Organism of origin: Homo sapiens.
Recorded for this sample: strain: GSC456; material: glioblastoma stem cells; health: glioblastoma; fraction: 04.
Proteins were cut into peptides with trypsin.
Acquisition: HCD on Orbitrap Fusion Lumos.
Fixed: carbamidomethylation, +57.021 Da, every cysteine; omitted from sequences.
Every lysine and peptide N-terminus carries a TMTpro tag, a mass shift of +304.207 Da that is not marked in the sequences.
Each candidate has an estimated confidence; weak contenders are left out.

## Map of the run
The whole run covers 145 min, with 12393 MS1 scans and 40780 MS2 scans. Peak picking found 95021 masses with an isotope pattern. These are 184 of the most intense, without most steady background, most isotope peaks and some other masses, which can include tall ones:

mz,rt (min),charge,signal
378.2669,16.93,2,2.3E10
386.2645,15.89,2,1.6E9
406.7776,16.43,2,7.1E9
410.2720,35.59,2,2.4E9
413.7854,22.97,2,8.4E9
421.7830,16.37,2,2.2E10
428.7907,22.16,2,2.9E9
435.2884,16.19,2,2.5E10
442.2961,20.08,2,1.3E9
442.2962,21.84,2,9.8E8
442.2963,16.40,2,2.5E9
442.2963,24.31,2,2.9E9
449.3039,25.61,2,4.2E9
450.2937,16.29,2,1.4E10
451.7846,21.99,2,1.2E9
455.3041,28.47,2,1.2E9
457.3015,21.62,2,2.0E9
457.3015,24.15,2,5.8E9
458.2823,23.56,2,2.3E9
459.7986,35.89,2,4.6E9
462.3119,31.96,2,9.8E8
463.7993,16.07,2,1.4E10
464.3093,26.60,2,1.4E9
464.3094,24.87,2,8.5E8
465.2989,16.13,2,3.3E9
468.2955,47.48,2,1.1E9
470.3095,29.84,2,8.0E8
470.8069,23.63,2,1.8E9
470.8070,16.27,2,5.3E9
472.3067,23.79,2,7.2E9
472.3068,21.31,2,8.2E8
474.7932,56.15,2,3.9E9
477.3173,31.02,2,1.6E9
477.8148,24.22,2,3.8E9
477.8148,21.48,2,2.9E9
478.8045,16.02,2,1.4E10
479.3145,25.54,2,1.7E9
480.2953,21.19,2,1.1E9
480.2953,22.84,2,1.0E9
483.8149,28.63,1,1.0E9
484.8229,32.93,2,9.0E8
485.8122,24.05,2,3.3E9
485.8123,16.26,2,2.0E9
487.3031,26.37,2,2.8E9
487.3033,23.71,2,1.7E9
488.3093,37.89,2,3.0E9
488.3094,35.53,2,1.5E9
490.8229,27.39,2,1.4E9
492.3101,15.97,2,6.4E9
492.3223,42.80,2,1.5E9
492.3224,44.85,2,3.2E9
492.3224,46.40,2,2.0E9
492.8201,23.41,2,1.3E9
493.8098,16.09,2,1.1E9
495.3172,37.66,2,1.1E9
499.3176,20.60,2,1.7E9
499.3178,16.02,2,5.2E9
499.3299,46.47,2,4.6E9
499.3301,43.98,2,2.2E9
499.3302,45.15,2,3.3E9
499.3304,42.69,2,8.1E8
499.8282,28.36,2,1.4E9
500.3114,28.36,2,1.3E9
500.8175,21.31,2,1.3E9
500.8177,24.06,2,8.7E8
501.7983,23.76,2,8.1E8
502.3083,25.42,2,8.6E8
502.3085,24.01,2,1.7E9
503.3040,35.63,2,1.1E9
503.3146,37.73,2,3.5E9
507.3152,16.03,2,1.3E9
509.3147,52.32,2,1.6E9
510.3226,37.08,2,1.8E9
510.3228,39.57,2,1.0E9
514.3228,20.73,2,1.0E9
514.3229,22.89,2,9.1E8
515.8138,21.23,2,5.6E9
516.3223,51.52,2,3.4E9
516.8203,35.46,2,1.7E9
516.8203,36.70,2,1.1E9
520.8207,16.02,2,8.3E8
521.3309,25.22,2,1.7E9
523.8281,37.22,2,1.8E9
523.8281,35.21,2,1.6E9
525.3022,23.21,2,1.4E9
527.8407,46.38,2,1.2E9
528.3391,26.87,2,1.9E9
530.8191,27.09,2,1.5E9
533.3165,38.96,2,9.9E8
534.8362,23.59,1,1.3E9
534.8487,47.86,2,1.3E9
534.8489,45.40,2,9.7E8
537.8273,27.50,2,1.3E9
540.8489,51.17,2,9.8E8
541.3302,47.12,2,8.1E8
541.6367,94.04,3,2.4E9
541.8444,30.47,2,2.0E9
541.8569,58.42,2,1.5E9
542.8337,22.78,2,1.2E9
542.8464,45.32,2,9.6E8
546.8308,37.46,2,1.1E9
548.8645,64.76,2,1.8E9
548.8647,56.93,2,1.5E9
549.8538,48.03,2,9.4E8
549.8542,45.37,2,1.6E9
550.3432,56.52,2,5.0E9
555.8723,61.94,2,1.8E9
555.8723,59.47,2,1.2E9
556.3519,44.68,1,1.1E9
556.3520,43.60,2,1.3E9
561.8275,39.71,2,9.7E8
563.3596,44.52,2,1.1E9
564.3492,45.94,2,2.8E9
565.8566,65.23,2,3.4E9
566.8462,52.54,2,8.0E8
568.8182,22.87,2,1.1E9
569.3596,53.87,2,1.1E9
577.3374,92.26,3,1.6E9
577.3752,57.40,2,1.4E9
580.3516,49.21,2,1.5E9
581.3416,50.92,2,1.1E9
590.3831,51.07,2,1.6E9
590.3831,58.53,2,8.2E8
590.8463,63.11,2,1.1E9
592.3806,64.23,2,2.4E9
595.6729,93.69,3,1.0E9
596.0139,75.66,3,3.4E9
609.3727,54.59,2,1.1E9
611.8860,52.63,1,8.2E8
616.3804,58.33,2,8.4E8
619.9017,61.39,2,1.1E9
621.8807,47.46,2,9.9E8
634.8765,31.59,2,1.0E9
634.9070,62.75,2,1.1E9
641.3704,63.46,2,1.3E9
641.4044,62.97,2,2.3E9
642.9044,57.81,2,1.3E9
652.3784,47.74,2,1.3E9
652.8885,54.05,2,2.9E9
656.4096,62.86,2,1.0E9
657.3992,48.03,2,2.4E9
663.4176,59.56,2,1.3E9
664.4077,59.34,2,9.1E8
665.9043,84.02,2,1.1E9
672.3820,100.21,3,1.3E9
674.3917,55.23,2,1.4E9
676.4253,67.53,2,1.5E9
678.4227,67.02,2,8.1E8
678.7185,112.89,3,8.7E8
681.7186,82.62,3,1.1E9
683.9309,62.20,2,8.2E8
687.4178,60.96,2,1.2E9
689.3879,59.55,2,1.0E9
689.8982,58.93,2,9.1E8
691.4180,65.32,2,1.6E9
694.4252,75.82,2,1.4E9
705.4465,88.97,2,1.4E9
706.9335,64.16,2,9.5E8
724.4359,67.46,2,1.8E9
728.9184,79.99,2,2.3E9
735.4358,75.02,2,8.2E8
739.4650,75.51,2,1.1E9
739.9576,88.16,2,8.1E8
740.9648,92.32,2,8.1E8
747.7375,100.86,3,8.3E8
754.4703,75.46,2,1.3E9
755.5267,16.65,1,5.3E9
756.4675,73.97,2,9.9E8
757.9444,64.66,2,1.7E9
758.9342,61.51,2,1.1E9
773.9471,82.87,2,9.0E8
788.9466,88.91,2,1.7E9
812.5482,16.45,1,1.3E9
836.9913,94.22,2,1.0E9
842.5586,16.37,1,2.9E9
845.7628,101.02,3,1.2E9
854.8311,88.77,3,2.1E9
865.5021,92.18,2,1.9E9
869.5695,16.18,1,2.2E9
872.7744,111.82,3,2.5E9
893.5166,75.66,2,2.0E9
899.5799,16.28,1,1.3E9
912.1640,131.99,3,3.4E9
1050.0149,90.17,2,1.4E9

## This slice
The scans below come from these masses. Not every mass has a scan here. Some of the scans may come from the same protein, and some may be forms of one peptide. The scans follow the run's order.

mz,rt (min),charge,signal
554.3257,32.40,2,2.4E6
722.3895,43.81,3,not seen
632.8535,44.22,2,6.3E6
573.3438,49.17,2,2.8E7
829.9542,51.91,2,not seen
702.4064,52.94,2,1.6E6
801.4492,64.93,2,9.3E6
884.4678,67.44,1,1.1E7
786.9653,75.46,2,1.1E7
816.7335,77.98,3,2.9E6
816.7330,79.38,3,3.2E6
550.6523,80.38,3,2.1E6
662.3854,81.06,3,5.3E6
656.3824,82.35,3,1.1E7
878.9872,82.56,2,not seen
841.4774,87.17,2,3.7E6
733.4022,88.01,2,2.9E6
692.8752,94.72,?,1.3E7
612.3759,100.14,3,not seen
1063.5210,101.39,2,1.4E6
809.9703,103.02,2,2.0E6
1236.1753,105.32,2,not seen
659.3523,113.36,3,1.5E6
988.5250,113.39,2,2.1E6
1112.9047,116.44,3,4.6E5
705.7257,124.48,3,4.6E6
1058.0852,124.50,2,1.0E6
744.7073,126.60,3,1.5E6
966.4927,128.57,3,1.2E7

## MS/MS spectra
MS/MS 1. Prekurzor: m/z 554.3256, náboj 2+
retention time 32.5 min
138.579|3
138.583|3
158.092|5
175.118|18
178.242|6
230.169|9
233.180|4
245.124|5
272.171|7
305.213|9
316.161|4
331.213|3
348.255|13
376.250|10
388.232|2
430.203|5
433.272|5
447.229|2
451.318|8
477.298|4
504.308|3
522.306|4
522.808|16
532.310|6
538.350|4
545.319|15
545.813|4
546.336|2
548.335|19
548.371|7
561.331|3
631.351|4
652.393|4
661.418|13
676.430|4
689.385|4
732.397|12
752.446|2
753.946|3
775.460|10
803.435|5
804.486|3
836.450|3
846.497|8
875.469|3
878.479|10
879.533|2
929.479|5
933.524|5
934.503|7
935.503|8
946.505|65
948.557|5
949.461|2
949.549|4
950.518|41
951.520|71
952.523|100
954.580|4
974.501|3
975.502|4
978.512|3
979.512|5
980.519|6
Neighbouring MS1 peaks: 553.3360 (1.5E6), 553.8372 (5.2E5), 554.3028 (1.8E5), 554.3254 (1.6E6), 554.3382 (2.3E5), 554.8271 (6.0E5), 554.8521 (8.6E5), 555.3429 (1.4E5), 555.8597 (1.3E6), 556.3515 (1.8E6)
Interpreted peaks:
175.118 y1 +R
447.229 y4 +NAS
631.351 y6 +AI
732.397 y7 +T
376.250 b1 +A
477.298 b2 +T
548.335 b3 +A
661.418 b4 +I
775.460 b5 +N
846.497 b6 +A
933.524 b7 +S
158.092 y1-NH3
245.124 y2-NH3
316.161 y3-NH3
430.203 y4-NH3
348.255 a1
545.319 precursor-H2O²⁺
545.813 precursor-NH3²⁺
305.213 cleaved tag
Putative peptide: ATAINASR (0.99)

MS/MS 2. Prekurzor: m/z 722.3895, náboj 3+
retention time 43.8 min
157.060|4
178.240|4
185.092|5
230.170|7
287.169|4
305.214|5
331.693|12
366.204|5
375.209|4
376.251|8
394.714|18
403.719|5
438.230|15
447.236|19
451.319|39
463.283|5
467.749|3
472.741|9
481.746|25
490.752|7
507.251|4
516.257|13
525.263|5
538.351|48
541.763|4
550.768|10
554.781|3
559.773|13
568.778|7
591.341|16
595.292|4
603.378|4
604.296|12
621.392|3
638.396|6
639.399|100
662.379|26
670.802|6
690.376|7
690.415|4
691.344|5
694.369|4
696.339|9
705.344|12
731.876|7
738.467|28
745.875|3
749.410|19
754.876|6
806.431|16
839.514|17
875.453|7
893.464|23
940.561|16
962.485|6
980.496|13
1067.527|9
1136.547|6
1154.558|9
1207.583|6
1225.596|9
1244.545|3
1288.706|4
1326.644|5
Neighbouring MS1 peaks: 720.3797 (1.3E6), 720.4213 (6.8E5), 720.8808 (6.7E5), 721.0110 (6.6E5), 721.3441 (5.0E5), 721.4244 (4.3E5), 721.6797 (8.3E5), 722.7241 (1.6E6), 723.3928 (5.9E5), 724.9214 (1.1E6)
Interpreted peaks:
451.319 y1 +K
538.351 y2 +S
639.399 y3 +T
738.467 y4 +V
839.514 y5 +T
940.561 y6 +T
376.251 b1 +A
463.283 b2 +S
591.341 b3 +Q
662.379 b4 +A
749.410 b5 +S
806.431 b6 +G
893.464 b7 +S
980.496 b8 +S
1067.527 b9 +S
1154.558 b10 +S
1225.596 b11 +A
1326.644 b12 +T
621.392 y3-H2O
875.453 b7-H2O
962.485 b8-H2O
1136.547 b10-H2O
1207.583 b11-H2O
305.214 cleaved tag
Putative peptide: ASQASGSSSSATTVTSK (0.99)

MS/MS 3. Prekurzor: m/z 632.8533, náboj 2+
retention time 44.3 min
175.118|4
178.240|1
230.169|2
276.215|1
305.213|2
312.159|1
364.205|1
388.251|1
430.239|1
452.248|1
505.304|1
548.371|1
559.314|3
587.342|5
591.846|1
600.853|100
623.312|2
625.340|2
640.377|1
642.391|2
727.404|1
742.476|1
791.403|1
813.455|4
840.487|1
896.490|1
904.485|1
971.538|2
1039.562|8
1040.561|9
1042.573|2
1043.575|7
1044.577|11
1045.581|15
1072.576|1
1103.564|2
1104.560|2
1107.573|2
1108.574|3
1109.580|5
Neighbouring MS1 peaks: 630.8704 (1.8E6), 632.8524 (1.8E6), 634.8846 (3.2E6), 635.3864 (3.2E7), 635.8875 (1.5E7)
Interpreted peaks:
175.118 y1 +R
642.391 y6
813.455 y8 +GN
452.248 b1 +M[Oxidation]
623.312 b3 +GN
791.403 b5 +PA
904.485 b6 +L
559.314 b3-CH4SO
727.404 b5-CH4SO
840.487 b6-CH4SO
1072.576 b8-H2O
600.853 precursor-CH4SO²⁺
305.213 cleaved tag
Putative peptide: M[Oxidation]GNPALSVR (0.90)

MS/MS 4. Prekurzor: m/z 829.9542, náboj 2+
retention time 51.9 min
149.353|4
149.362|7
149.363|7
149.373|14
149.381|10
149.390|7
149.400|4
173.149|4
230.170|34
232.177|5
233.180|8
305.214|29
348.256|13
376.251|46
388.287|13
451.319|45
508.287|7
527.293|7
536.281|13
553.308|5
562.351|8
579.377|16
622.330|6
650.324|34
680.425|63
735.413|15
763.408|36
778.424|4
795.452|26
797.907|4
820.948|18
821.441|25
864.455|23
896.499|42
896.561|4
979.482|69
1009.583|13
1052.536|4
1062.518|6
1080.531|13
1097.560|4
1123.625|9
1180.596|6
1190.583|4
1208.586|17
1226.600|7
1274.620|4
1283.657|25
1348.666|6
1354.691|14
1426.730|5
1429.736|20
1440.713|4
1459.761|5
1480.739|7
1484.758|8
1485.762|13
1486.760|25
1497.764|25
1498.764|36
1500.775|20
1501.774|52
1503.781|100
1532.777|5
Interpreted peaks:
451.319 y1 +K
579.377 y2 +Q
680.425 y3 +T
795.452 y4 +D
896.499 y5 +T
1009.583 y6 +L
1123.625 y7 +N
1283.657 y8 +C
376.251 b1 +A
536.281 b2 +C
650.324 b3 +N
763.408 b4 +L
864.455 b5 +T
979.482 b6 +D
1080.531 b7 +T
1208.586 b8 +Q
562.351 y2-NH3
778.424 y4-NH3
553.308 y7-H2O²⁺
1062.518 b7-H2O
1190.583 b8-H2O
348.256 a1
508.287 a2
622.330 a3
735.413 a4
1052.536 a7
1180.596 a8
820.948 precursor-H2O²⁺
821.441 precursor-NH3²⁺
305.214 cleaved tag
Putative peptide: ACNLTDTQK (0.99)

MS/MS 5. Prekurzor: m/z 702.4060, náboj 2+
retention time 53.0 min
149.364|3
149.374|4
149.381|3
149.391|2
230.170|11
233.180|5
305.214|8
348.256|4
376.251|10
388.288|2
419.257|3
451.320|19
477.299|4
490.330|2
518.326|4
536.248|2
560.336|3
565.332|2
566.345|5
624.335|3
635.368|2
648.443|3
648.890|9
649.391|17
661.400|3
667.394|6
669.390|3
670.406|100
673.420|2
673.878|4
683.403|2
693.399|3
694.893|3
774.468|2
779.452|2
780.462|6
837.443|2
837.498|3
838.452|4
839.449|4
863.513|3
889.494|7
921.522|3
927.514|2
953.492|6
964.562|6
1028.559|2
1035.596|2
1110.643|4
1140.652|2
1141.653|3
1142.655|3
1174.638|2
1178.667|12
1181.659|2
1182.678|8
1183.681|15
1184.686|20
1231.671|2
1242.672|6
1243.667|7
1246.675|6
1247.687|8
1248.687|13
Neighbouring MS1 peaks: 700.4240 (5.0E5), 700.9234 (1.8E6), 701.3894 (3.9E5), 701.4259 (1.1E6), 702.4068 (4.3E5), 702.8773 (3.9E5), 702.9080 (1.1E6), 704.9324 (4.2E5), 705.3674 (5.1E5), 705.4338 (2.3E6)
Interpreted peaks:
451.320 y1 +K
566.345 y2 +D
667.394 y3 +T
927.514 y5 +M[Oxidation]L
1028.559 y6 +T
376.251 b1 +A
477.299 b2 +T
624.335 b3 +M[Oxidation]
953.492 b6 +LTD
863.513 y5-CH4SO
964.562 y6-CH4SO
560.336 b3-CH4SO
673.420 b4-CH4SO
774.468 b5-CH4SO
889.494 b6-CH4SO
348.256 a1
670.406 precursor-CH4SO²⁺
693.399 precursor-H2O²⁺
305.214 cleaved tag
Putative peptide: ATM[Oxidation]LTDK (0.99)

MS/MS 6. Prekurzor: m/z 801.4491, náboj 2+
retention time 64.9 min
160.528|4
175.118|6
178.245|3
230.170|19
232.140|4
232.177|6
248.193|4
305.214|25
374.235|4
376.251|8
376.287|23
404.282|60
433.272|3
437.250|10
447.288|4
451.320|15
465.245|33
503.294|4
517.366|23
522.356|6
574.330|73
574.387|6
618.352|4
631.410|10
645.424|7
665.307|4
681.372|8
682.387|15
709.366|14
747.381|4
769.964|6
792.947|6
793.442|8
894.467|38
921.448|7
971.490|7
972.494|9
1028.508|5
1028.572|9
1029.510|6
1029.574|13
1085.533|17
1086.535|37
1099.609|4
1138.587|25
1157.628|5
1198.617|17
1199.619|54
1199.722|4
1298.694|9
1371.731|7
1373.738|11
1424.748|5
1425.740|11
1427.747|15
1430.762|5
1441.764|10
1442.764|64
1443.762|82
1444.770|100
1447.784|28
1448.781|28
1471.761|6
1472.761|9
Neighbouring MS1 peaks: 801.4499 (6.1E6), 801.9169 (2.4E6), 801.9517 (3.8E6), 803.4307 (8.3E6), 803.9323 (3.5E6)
Interpreted peaks:
175.118 y1 +R
232.140 y2 +G
503.294 y5 +GLT
574.330 y6 +A
971.490 y10
1028.508 y11 +G
1085.533 y12 +G
1198.617 y13 +I
404.282 b1 +V
517.366 b2 +I
574.387 b3 +G
631.410 b4 +G
1028.572 b8
1099.609 b9 +A
376.287 a1
305.214 cleaved tag
Putative peptide: VIGGPQGDAGLTGR (0.99)

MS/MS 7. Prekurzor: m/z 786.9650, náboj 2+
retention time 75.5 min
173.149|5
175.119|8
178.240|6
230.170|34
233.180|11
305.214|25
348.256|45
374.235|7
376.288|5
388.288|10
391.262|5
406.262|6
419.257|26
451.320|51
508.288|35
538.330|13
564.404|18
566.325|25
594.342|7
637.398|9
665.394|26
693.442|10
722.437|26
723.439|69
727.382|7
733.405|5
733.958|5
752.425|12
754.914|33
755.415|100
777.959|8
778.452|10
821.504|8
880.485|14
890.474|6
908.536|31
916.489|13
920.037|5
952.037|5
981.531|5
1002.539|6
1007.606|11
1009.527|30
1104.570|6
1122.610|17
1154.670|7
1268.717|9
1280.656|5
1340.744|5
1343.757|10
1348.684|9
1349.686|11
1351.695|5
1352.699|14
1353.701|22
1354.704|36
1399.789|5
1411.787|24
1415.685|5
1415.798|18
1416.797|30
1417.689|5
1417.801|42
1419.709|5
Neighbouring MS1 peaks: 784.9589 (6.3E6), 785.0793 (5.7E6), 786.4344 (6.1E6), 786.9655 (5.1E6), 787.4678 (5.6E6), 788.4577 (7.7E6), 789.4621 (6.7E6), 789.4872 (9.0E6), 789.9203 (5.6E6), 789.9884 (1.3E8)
Interpreted peaks:
451.320 y1 +K
564.404 y2 +L
693.442 y3 +E
821.504 y4 +Q
908.536 y5 +S
1007.606 y6 +V
1154.670 y7 +F
419.257 b1 +N
566.325 b2 +F
665.394 b3 +V
752.425 b4 +S
880.485 b5 +Q
1009.527 b6 +E
1122.610 b7 +L
391.262 a1
538.330 a2
637.398 a3
981.531 a6
777.959 precursor-H2O²⁺
778.452 precursor-NH3²⁺
305.214 cleaved tag
Putative peptide: NFVSQELK (0.99)

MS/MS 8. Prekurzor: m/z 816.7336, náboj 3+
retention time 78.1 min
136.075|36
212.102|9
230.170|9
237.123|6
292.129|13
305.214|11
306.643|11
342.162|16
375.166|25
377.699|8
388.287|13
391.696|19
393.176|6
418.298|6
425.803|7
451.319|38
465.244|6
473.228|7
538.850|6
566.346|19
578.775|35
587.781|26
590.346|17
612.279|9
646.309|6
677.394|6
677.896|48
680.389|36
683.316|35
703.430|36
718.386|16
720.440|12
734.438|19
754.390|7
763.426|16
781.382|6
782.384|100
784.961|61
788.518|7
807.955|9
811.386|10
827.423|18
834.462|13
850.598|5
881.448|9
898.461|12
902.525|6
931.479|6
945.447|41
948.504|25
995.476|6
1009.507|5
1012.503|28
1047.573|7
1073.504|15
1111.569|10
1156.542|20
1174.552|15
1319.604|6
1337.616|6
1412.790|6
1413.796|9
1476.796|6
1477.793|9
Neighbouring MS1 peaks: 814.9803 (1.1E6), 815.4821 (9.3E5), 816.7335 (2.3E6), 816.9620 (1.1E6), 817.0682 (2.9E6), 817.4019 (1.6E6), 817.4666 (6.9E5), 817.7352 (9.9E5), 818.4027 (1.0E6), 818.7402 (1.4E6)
Interpreted peaks:
451.319 y1 +K
566.346 y2 +D
680.389 y3 +N
827.423 y4 +M[Oxidation]
898.461 y5 +A
1012.503 y6 +N
1111.569 y7 +V
465.244 b1 +C
612.279 b2 +M[Oxidation]
683.316 b3 +A
782.384 b4 +V
945.447 b5 +Y
1073.504 b6 +Q
1174.552 b7 +T
1337.616 b8 +Y
763.426 y4-CH4SO
834.462 y5-CH4SO
948.504 y6-CH4SO
995.476 y6-NH3
1047.573 y7-CH4SO
718.386 b4-CH4SO
881.448 b5-CH4SO
1009.507 b6-CH4SO
1156.542 b7-H2O
1319.604 b8-H2O
754.390 a4
292.129 int. YQ
375.166 int. YQT-H2O
393.176 int. YQT
136.075 imm. Y
305.214 cleaved tag
Putative peptide: CM[Oxidation]AVYQTYVNAM[Oxidation]NDK (0.99)

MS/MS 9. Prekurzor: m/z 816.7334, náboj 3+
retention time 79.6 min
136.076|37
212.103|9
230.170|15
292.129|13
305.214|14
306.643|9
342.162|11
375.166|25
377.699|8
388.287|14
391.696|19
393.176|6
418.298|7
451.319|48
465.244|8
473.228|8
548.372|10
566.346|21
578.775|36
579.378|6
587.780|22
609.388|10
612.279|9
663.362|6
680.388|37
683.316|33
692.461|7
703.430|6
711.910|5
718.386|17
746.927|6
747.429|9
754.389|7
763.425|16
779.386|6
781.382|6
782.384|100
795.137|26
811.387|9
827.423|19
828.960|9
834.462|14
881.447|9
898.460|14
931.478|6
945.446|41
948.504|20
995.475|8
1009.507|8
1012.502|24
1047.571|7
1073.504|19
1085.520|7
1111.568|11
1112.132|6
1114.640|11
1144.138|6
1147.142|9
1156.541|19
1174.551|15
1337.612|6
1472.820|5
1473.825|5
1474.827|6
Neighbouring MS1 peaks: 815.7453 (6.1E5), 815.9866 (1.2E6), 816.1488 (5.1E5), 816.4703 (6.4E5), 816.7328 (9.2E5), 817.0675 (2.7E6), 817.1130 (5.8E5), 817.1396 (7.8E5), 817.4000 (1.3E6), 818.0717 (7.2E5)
The same precursor as scan 8, but 2 min later. Recurring here: that scan's b8, y1, y2, y3, y4, y5, y6 and y7.
Interpreted peaks:
451.319 y1 +K
566.346 y2 +D
680.388 y3 +N
827.423 y4 +M[Oxidation]
898.460 y5 +A
1012.502 y6 +N
1111.568 y7 +V
465.244 b1 +C
612.279 b2 +M[Oxidation]
683.316 b3 +A
782.384 b4 +V
945.446 b5 +Y
1073.504 b6 +Q
1174.551 b7 +T
1337.612 b8 +Y
663.362 y3-NH3
763.425 y4-CH4SO
834.462 y5-CH4SO
948.504 y6-CH4SO
995.475 y6-NH3
1047.571 y7-CH4SO
718.386 b4-CH4SO
881.447 b5-CH4SO
1009.507 b6-CH4SO
1156.541 b7-H2O
754.389 a4
292.129 int. YQ
375.166 int. YQT-H2O
393.176 int. YQT
136.076 imm. Y
305.214 cleaved tag
Putative peptide: CM[Oxidation]AVYQTYVNAM[Oxidation]NDK (0.99)

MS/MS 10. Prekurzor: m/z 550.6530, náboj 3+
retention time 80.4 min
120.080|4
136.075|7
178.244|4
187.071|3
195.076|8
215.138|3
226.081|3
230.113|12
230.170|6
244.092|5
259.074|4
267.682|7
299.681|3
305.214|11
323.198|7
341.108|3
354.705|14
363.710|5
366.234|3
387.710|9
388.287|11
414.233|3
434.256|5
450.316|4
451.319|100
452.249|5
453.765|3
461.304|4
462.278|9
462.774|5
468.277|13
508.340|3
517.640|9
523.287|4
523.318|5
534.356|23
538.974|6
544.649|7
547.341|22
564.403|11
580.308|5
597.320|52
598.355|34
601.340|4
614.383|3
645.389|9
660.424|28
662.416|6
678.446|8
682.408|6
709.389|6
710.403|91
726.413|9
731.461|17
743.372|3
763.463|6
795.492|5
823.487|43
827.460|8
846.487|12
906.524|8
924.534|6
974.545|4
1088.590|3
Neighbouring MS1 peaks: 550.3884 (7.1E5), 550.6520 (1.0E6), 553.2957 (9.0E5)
Interpreted peaks:
451.319 y1 +K
598.355 y2 +M[Oxidation]
299.681 y2²⁺
726.413 y3 +Q
363.710 y3²⁺
827.460 y4 +T
414.233 y4²⁺
468.277 b1 +Y
597.320 b2 +E
710.403 b3 +L
823.487 b4 +L
924.534 b5 +T
534.356 y2-CH4SO
267.682 y2-CH4SO²⁺
662.416 y3-CH4SO
709.389 y3-NH3
763.463 y4-CH4SO
906.524 b5-H2O
682.408 a3
795.492 a4
544.649 precursor-H2O³⁺
215.138 int. LT
230.113 int. TQ
136.075 imm. Y
305.214 cleaved tag
Putative peptide: YELLTQM[Oxidation]K (0.99)

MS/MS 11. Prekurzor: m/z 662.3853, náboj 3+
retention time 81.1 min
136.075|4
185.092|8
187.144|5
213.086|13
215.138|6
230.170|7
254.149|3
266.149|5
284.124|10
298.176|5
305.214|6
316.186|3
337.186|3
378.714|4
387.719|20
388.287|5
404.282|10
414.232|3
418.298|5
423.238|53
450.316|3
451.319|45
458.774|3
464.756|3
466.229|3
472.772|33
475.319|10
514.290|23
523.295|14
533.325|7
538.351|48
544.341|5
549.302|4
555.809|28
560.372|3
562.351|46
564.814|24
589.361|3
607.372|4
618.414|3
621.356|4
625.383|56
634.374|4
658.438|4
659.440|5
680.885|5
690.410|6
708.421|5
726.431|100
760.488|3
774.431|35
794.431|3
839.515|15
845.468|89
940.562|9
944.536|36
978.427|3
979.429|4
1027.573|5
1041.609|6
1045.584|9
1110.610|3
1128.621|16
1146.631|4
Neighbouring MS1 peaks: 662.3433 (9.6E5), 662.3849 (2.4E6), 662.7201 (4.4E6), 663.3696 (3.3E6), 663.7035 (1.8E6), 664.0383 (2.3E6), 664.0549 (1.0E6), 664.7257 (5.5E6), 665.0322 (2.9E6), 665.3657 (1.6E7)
Interpreted peaks:
451.319 y1 +K
538.351 y2 +S
625.383 y3 +S
726.431 y4 +T
839.515 y5 +I
940.562 y6 +T
1041.609 y7 +T
404.282 b1 +V
475.319 b2 +A
562.351 b3 +S
774.431 b5 +PD
845.468 b6 +A
944.536 b7 +V
1045.584 b8 +T
1146.631 b9 +T
607.372 y3-H2O
708.421 y4-H2O
544.341 b3-H2O
1027.573 b8-H2O
1128.621 b9-H2O
185.092 int. SP
187.144 int. TI-CO
213.086 int. PD
215.138 int. TI
284.124 int. PDA
298.176 int. TTI-H2O
316.186 int. TTI
305.214 cleaved tag
Putative peptide: VASPDAVTTITSSK (0.99)

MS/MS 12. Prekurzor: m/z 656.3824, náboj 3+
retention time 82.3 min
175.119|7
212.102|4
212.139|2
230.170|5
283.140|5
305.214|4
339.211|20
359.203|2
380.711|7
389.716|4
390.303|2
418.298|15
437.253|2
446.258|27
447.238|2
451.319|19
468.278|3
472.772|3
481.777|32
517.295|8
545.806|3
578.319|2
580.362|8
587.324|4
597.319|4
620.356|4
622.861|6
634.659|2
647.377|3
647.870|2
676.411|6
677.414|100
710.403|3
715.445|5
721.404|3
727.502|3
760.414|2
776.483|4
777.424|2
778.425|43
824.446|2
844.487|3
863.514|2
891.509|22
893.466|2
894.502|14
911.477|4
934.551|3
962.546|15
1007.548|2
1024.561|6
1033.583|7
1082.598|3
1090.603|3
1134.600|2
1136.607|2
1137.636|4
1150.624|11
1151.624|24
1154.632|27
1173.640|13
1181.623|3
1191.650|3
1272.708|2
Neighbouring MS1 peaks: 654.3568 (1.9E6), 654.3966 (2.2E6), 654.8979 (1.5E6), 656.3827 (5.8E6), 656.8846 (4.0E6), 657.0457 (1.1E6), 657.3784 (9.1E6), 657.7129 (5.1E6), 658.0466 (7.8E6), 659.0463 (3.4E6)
Interpreted peaks:
451.319 y1 +K
580.362 y2 +E
677.414 y3 +P
339.211 y3²⁺
776.483 y4 +V
934.551 y6 +GT
418.298 b1 +I
620.356 b3 +SD
721.404 b4 +T
778.425 b5 +G
891.509 b6 +L
962.546 b7 +A
1033.583 b8 +A
1090.603 b9 +G
1191.650 b10 +T
760.414 b5-H2O
1173.640 b10-H2O
1272.708 b11-H2O
390.303 a1
863.514 a6
305.214 cleaved tag
Putative peptide: ISDTGLAAGTVPEK (0.99)
Likely interfering peptide: YEINSLIR (2+, m/z 656.38): y1 175.119, b2 597.319, b3 710.403, y6 715.445, b4 824.446, y7 844.487, b5 911.477, b6 1024.561

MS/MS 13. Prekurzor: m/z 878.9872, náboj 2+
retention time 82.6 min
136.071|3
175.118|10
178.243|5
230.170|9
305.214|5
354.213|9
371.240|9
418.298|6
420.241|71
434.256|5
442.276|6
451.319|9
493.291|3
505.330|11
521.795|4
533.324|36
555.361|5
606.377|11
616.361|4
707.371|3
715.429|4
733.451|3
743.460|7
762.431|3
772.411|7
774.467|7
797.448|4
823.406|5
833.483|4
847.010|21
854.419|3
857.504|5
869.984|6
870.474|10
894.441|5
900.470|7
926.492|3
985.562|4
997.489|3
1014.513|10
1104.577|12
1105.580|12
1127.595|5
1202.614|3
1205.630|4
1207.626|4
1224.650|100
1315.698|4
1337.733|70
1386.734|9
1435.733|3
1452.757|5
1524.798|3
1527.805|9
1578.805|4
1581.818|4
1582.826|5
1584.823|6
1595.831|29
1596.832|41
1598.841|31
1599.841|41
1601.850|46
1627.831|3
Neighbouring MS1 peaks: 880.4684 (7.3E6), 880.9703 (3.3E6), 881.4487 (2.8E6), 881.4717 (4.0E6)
Interpreted peaks:
175.118 y1 +R
371.240 y3 +PV
442.276 y4 +A
555.361 y5 +L
772.411 y7 +GC
900.470 y8 +Q
1014.513 y9 +N
1127.595 y10 +L
1224.650 y11 +P
1337.733 y12 +I
420.241 b1 +D
533.324 b2 +I
743.460 b4 +PL
857.504 b5 +N
985.562 b6 +Q
1202.614 b8 +GC
1315.698 b9 +L
1386.734 b10 +A
354.213 y3-NH3
997.489 y9-NH3
1207.626 y11-NH3
505.330 a2
869.984 precursor-H2O²⁺
870.474 precursor-NH3²⁺
305.214 cleaved tag
Putative peptide: DIPLNQGCLAPVR (0.99)

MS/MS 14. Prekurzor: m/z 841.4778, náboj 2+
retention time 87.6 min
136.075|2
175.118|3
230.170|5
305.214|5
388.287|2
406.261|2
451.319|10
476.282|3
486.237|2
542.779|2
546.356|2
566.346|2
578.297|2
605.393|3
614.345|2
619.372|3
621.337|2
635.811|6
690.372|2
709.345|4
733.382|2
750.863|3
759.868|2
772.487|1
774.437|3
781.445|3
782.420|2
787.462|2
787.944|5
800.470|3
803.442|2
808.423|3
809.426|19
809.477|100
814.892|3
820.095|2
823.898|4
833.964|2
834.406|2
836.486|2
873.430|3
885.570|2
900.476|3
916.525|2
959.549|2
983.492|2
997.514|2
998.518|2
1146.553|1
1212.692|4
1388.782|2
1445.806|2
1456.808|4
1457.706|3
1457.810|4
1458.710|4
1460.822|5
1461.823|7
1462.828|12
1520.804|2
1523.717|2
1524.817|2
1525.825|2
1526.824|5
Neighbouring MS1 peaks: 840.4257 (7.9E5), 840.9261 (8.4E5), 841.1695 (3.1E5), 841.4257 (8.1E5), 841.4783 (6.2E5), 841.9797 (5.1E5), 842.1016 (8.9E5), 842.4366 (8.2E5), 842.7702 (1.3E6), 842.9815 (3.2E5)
Interpreted peaks:
175.118 y1 +R
476.282 y4 +ITS
733.382 y7 +AGE
959.549 y9 +LL
406.261 b1 +T
836.486 b5
1212.692 y12-CH4SO
772.487 b5-CH4SO
885.570 b6-CH4SO
809.477 precursor-CH4SO²⁺
305.214 cleaved tag
Putative peptide: TGM[Oxidation]ILLAGEITSR (0.90)

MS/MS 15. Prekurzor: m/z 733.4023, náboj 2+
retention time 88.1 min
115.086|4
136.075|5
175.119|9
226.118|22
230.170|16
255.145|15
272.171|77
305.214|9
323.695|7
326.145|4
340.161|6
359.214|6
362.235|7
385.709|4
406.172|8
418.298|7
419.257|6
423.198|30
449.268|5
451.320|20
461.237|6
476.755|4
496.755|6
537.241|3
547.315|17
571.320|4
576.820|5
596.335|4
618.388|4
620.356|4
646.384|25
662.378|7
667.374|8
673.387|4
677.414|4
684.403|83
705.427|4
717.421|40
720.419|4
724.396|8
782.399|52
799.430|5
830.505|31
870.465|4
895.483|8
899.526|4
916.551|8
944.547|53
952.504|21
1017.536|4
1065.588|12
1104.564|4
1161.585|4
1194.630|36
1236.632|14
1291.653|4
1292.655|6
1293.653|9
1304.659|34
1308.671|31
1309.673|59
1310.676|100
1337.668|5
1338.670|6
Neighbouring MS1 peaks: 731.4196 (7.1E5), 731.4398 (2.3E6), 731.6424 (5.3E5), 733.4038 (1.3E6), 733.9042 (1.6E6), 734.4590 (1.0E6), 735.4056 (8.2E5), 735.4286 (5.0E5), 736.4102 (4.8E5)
Interpreted peaks:
175.119 y1 +R
272.171 y2 +P
571.320 y5 +GLE
684.403 y6 +L
799.430 y7 +D
870.465 y8 +A
1017.536 y9 +F
1104.564 y10 +S
362.235 b1 +G
449.268 b2 +S
596.335 b3 +F
667.374 b4 +A
782.399 b5 +D
895.483 b6 +L
952.504 b7 +G
1065.588 b8 +L
1194.630 b9 +E
255.145 y2-NH3
724.396 precursor-H2O²⁺
305.214 cleaved tag
Putative peptide: GSFADLGLEPR (0.99)

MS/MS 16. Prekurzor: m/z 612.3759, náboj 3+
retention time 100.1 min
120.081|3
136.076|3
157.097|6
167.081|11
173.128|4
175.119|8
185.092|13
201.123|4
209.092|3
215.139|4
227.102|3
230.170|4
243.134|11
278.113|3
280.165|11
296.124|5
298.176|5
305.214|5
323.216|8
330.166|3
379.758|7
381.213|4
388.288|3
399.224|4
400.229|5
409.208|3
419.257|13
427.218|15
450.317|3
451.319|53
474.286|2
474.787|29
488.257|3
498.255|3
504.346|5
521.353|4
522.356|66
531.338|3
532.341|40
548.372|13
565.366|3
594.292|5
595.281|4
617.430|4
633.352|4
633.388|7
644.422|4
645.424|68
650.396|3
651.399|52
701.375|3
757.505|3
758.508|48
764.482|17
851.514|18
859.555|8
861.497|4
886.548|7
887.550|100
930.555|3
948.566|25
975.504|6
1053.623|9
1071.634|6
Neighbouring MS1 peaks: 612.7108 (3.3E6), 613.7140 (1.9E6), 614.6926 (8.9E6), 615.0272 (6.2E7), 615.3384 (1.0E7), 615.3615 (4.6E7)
Interpreted peaks:
451.319 y1 +K
522.356 y2 +A
651.399 y3 +E
764.482 y4 +L
851.514 y5 +S
948.566 y6 +P
474.787 y6²⁺
419.257 b1 +N
532.341 b2 +L
645.424 b3 +L
758.508 b4 +L
887.550 b5 +E
1071.634 b7 +PS
633.388 y3-H2O
930.555 y6-H2O
1053.623 b7-H2O
504.346 a2
617.430 a3
859.555 a5
157.097 int. PS-CO
167.081 int. PS-H2O
173.128 int. SL-CO
185.092 int. PS
201.123 int. SL
209.092 int. EP-H2O
215.139 int. LE-CO
227.102 int. EP
243.134 int. LE
280.165 int. PSL-H2O
298.176 int. PSL
330.166 int. SLE
427.218 int. LEPS
498.255 int. PSLEA
305.214 cleaved tag
Putative peptide: NLLLEPSLEAK (0.99)

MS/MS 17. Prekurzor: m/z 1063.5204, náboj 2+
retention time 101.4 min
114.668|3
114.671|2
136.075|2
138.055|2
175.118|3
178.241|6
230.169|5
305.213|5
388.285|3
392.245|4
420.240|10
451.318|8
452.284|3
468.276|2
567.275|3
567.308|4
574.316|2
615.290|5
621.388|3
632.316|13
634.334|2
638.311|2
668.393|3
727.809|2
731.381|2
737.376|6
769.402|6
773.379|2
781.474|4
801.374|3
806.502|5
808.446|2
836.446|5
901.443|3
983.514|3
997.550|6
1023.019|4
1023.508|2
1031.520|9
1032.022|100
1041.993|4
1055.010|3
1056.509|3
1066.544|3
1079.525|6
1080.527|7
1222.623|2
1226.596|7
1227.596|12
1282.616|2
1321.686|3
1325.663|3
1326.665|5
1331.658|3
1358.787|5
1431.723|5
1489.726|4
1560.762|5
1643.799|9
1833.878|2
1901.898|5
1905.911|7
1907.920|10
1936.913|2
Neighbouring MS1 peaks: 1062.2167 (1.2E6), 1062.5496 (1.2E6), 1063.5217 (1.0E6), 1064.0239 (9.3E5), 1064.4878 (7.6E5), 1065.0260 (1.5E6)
Interpreted peaks:
175.118 y1 +R
632.316 y5
731.381 y6 +V
1079.525 y10
1226.596 y11 +F
1325.663 y12 +V
420.240 b1 +D
567.275 b2 +M[Oxidation]
638.311 b3 +A
801.374 b4 +Y
615.290 y5-NH3
574.316 b3-CH4SO
737.376 b4-CH4SO
836.446 b5-CH4SO
983.514 b6-CH4SO
1331.658 b10-CH4SO
392.245 a1
773.379 a4
1031.520 precursor-CH4SO²⁺
1055.010 precursor-NH3²⁺
136.075 imm. Y
305.213 cleaved tag
1080.527 y10 isotope
Putative peptide: DM[Oxidation]AYVFGGAYVPLSCR (0.99)

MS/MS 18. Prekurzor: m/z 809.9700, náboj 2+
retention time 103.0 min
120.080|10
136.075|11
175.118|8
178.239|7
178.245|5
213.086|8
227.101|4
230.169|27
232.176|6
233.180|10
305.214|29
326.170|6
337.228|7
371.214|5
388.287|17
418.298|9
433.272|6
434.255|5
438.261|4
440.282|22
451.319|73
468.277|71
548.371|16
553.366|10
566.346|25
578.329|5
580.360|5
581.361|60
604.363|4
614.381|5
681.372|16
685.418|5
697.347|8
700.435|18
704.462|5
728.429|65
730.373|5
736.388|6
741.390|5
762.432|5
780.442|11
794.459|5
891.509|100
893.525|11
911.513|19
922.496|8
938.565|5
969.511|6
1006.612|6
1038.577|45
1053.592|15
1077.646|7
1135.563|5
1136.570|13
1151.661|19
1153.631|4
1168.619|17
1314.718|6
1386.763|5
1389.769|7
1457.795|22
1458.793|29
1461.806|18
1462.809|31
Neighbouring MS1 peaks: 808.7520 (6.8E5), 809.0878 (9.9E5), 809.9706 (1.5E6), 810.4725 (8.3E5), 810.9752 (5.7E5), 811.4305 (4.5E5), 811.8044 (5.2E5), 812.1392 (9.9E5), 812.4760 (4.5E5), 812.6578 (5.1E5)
Interpreted peaks:
451.319 y1 +K
566.346 y2 +D
681.372 y3 +D
794.459 y4 +L
891.509 y5 +P
1038.577 y6 +F
1151.661 y7 +I
468.277 b1 +Y
581.361 b2 +I
728.429 b3 +F
938.565 b5 +PL
1053.592 b6 +D
1168.619 b7 +D
440.282 a1
553.366 a2
700.435 a3
326.170 int. PLD
120.080 imm. F
136.075 imm. Y
305.214 cleaved tag
Putative peptide: YIFPLDDK (0.99)

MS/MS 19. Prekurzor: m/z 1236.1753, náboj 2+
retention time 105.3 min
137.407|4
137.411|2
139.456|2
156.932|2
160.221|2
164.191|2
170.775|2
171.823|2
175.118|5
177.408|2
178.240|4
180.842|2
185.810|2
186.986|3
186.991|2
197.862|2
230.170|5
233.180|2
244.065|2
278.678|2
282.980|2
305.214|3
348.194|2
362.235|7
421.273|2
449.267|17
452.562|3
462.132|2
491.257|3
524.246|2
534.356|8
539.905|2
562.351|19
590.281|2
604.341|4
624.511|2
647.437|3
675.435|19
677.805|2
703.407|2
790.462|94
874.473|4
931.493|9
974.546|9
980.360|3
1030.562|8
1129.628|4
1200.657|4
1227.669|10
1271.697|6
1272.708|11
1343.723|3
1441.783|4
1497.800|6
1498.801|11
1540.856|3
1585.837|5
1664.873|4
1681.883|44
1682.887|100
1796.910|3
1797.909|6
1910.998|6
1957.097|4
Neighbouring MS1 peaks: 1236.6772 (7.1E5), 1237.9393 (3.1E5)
Interpreted peaks:
175.118 y1 +R
491.257 y4 +TSQ
604.341 y5 +L
703.407 y6 +V
874.473 y8 +GN
931.493 y9 +G
1030.562 y10 +V
1129.628 y11 +V
1497.800 y15
1681.883 y17 +PS
1796.910 y18 +D
362.235 b1 +G
449.267 b2 +S
562.351 b3 +I
675.435 b4 +L
790.462 b5 +D
974.546 b7 +PS
1441.783 b12
1540.856 b13 +V
421.273 a2
534.356 a3
647.437 a4
1227.669 precursor-NH3²⁺
305.214 cleaved tag
1797.909 y18 isotope
Putative peptide: GSILDPSPEAAVVGGNVLTSQR (0.99)

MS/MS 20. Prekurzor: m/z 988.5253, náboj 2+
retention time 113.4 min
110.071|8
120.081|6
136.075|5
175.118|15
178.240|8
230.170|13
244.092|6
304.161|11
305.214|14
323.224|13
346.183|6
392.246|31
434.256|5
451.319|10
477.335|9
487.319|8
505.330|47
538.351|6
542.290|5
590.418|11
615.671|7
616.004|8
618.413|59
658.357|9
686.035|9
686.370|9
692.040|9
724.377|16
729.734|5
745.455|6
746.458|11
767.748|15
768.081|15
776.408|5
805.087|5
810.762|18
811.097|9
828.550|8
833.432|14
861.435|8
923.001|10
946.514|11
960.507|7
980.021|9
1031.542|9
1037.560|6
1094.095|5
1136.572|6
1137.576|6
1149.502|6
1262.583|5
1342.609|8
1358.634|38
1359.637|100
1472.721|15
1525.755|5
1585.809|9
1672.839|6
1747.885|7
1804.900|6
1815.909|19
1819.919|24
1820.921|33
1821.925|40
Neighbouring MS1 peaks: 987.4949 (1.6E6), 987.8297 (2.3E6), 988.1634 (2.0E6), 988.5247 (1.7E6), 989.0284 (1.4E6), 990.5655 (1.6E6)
Interpreted peaks:
175.118 y1 +R
304.161 y2 +E
1358.634 y10
392.246 b1 +S
505.330 b2 +L
618.413 b3 +I
828.550 b5 +PL
487.319 b2-H2O
477.335 a2
590.418 a3
120.081 imm. F
136.075 imm. Y
305.214 cleaved tag
Putative peptide: SLIPLYQNFYEER (0.99)

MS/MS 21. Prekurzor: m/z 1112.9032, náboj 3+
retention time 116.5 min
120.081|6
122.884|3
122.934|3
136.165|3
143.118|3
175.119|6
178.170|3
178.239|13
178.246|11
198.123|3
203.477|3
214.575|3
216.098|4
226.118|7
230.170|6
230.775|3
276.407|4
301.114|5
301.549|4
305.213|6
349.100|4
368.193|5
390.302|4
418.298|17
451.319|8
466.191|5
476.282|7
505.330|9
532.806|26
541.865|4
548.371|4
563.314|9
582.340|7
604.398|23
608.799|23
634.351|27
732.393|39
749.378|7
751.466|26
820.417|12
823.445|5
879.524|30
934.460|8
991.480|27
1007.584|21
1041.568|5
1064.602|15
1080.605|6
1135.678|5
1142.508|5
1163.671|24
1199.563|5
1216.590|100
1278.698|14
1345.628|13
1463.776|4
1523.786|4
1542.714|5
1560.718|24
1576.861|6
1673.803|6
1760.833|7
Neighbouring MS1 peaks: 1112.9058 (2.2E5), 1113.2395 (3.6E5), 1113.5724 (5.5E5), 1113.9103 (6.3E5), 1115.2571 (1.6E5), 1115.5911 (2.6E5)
Interpreted peaks:
175.119 y1 +R
476.282 y4 +SLT
563.314 y5 +S
634.351 y6 +A
749.378 y7 +D
820.417 y8 +A
934.460 y9 +N
991.480 y10 +G
1216.590 y12 +PQ
608.799 y12²⁺
1345.628 y13 +E
1560.718 y15 +SQ
1673.803 y16 +L
1760.833 y17 +S
418.298 b1 +L
505.330 b2 +S
604.398 b3 +V
751.466 b4 +F
879.524 b5 +Q
1007.584 b6 +Q
1064.602 b7 +G
1163.671 b8 +V
1278.698 b9 +D
1463.776 b11 +QG
1576.861 b12 +L
1199.563 y12-NH3
1542.714 y15-H2O
390.302 a1
1135.678 a8
198.123 int. PQ-CO
216.098 int. SQ
226.118 int. PQ
301.114 int. DQG
120.081 imm. F
305.213 cleaved tag
Putative peptide: LSVFQQGVDQGLSLSQEPQGNADASSLTR (0.99)

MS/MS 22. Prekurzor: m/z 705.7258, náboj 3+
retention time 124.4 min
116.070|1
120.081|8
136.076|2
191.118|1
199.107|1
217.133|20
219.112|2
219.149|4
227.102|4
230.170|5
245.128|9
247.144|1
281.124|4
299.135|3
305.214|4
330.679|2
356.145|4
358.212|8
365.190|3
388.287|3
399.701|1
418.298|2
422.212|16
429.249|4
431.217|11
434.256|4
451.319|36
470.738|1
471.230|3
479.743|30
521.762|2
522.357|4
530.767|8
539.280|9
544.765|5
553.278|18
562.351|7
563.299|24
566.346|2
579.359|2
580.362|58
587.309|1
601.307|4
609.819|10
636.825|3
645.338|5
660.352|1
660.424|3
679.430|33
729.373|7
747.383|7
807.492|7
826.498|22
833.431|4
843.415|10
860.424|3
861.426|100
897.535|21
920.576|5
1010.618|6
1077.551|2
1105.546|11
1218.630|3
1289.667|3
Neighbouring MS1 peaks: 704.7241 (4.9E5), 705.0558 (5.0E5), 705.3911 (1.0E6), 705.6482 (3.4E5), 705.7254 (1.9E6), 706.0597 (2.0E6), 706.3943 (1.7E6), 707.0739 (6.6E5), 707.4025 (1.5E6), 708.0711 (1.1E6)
Interpreted peaks:
451.319 y1 +K
580.362 y2 +E
679.430 y3 +V
826.498 y4 +F
897.535 y5 +A
1010.618 y6 +L
434.256 b1 +E
563.299 b2 +E
660.352 b3 +P
747.383 b4 +S
861.426 b5 +N
1105.546 b7 +PF
1218.630 b8 +L
1289.667 b9 +A
562.351 y2-H2O
729.373 b4-H2O
843.415 b5-H2O
833.431 a5
1077.551 a7
191.118 int. AF-CO
199.107 int. EP-CO
217.133 int. PF-CO
219.112 int. AF
219.149 int. FV-CO
227.102 int. EP
245.128 int. PF
247.144 int. FV
281.124 int. PSN-H2O
299.135 int. PSN
358.212 int. PFL
429.249 int. PFLA
120.081 imm. F
305.214 cleaved tag
Putative peptide: EEPSNPFLAFVEK (0.99)

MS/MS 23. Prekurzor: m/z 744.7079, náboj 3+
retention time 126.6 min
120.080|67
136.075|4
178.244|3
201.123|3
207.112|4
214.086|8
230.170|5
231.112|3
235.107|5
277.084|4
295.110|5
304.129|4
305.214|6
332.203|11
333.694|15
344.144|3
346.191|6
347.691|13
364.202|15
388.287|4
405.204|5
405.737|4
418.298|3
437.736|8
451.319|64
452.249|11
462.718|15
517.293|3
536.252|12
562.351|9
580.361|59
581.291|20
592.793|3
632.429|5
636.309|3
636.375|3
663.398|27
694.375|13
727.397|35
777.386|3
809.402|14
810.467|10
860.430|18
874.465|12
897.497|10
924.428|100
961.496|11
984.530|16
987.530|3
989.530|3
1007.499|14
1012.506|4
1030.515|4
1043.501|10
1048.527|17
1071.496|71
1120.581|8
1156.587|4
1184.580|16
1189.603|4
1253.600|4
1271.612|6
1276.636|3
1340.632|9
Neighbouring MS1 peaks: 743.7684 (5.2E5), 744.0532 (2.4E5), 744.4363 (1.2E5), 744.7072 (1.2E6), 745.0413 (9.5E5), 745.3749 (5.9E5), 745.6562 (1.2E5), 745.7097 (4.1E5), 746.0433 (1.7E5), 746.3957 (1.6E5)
Interpreted peaks:
451.319 y1 +K
580.361 y2 +E
727.397 y3 +M[Oxidation]
364.202 y3²⁺
874.465 y4 +F
437.736 y4²⁺
961.496 y5 +S
1048.527 y6 +S
452.249 b1 +M[Oxidation]
581.291 b2 +E
694.375 b3 +I
809.402 b4 +D
924.428 b5 +D
1071.496 b6 +F
1184.580 b7 +L
1271.612 b8 +S
562.351 y2-H2O
663.398 y3-CH4SO
332.203 y3-CH4SO²⁺
810.467 y4-CH4SO
405.737 y4-CH4SO²⁺
897.497 y5-CH4SO
984.530 y6-CH4SO
1030.515 y6-H2O
517.293 b2-CH4SO
860.430 b5-CH4SO
1007.499 b6-CH4SO
1120.581 b7-CH4SO
1253.600 b8-H2O
1340.632 b9-H2O
1043.501 a6
1156.587 a7
201.123 int. LS
207.112 int. SF-CO
235.107 int. SF
277.084 int. M[Oxidation]E
295.110 int. FM[Oxidation]
344.144 int. IDD
120.080 imm. F
305.214 cleaved tag
Putative peptide: M[Oxidation]EIDDFLSSFM[Oxidation]EK (0.99)

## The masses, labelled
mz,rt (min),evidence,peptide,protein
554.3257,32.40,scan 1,ATAINASR,RALGAPA1
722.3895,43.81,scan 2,ASQASGSSSSATTVTSK,KDM3B
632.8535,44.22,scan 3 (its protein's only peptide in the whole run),M[Oxidation]GNPALSVR,TRAPPC9 (rests on one peptide)
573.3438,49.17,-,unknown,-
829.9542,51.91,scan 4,ACNLTDTQK,KDM3B
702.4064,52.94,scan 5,ATM[Oxidation]LTDK,RALGAPA1
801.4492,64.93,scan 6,VIGGPQGDAGLTGR,MAT2A
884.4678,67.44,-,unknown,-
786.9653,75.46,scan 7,NFVSQELK,VPS33B
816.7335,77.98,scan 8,CM[Oxidation]AVYQTYVNAM[Oxidation]NDK,CPSF3
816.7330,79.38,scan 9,CM[Oxidation]AVYQTYVNAM[Oxidation]NDK,CPSF3
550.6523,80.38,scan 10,YELLTQM[Oxidation]K,VPS37A
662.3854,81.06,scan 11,VASPDAVTTITSSK,DDX28
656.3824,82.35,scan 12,ISDTGLAAGTVPEK,KDM3B
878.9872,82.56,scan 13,DIPLNQGCLAPVR,OPLAH
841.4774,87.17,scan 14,TGM[Oxidation]ILLAGEITSR,MAT2A
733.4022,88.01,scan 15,GSFADLGLEPR,DDX28
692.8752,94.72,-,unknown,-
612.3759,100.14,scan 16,NLLLEPSLEAK,VPS37A
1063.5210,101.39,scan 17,DM[Oxidation]AYVFGGAYVPLSCR,VPS33B
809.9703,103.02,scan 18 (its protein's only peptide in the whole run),YIFPLDDK,PARP4 (rests on one peptide)
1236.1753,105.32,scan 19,GSILDPSPEAAVVGGNVLTSQR,OPLAH
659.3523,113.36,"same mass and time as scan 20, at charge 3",SLIPLYQNFYEER,RALGAPA1
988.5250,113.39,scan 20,SLIPLYQNFYEER,RALGAPA1
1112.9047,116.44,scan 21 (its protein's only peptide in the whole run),LSVFQQGVDQGLSLSQEPQGNADASSLTR,CENPT (rests on one peptide)
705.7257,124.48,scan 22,EEPSNPFLAFVEK,KDM3B
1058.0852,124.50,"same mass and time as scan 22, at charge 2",EEPSNPFLAFVEK,KDM3B
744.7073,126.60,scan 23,M[Oxidation]EIDDFLSSFM[Oxidation]EK,VPS37A
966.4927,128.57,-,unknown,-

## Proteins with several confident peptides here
- Scans 1, 5 and 20: 3 peptides of Ral GTPase-activating protein subunit alpha-1 (RALGAPA1, Q6GYQ0). These scans cover residues 1134-1140, 1974-1981 and 1985-1997 of its 2036 residues.
- Scans 2, 4, 12 and 22: 4 peptides of Lysine-specific demethylase 3B (KDM3B, Q7LBC6). These scans cover residues 436-449, 631-643, 653-669 and 1356-1364 of its 1761 residues.
- Scans 6 and 14: 2 peptides of S-adenosylmethionine synthase isoform type-2 (MAT2A, P31153). These scans cover residues 62-74 and 251-264 of its 395 residues.
- Scans 7 and 17: 2 peptides of Vacuolar protein sorting-associated protein 33B (VPS33B, Q9H267). These scans cover residues 325-332 and 508-523 of its 617 residues.
- Scans 10, 16 and 23: 3 peptides of Vacuolar protein sorting-associated protein 37A (VPS37A, Q8NEZ2). These scans cover residues 283-293, 301-308 and 357-369 of its 397 residues.
- Scans 11 and 15: 2 peptides of Probable ATP-dependent RNA helicase DDX28 (DDX28, Q9NUL7). These scans cover residues 126-136 and 344-357 of its 540 residues.
- Scans 13 and 19: 2 peptides of 5-oxoprolinase (OPLAH, O14841). These scans cover residues 1046-1058 and 1064-1085 of its 1288 residues.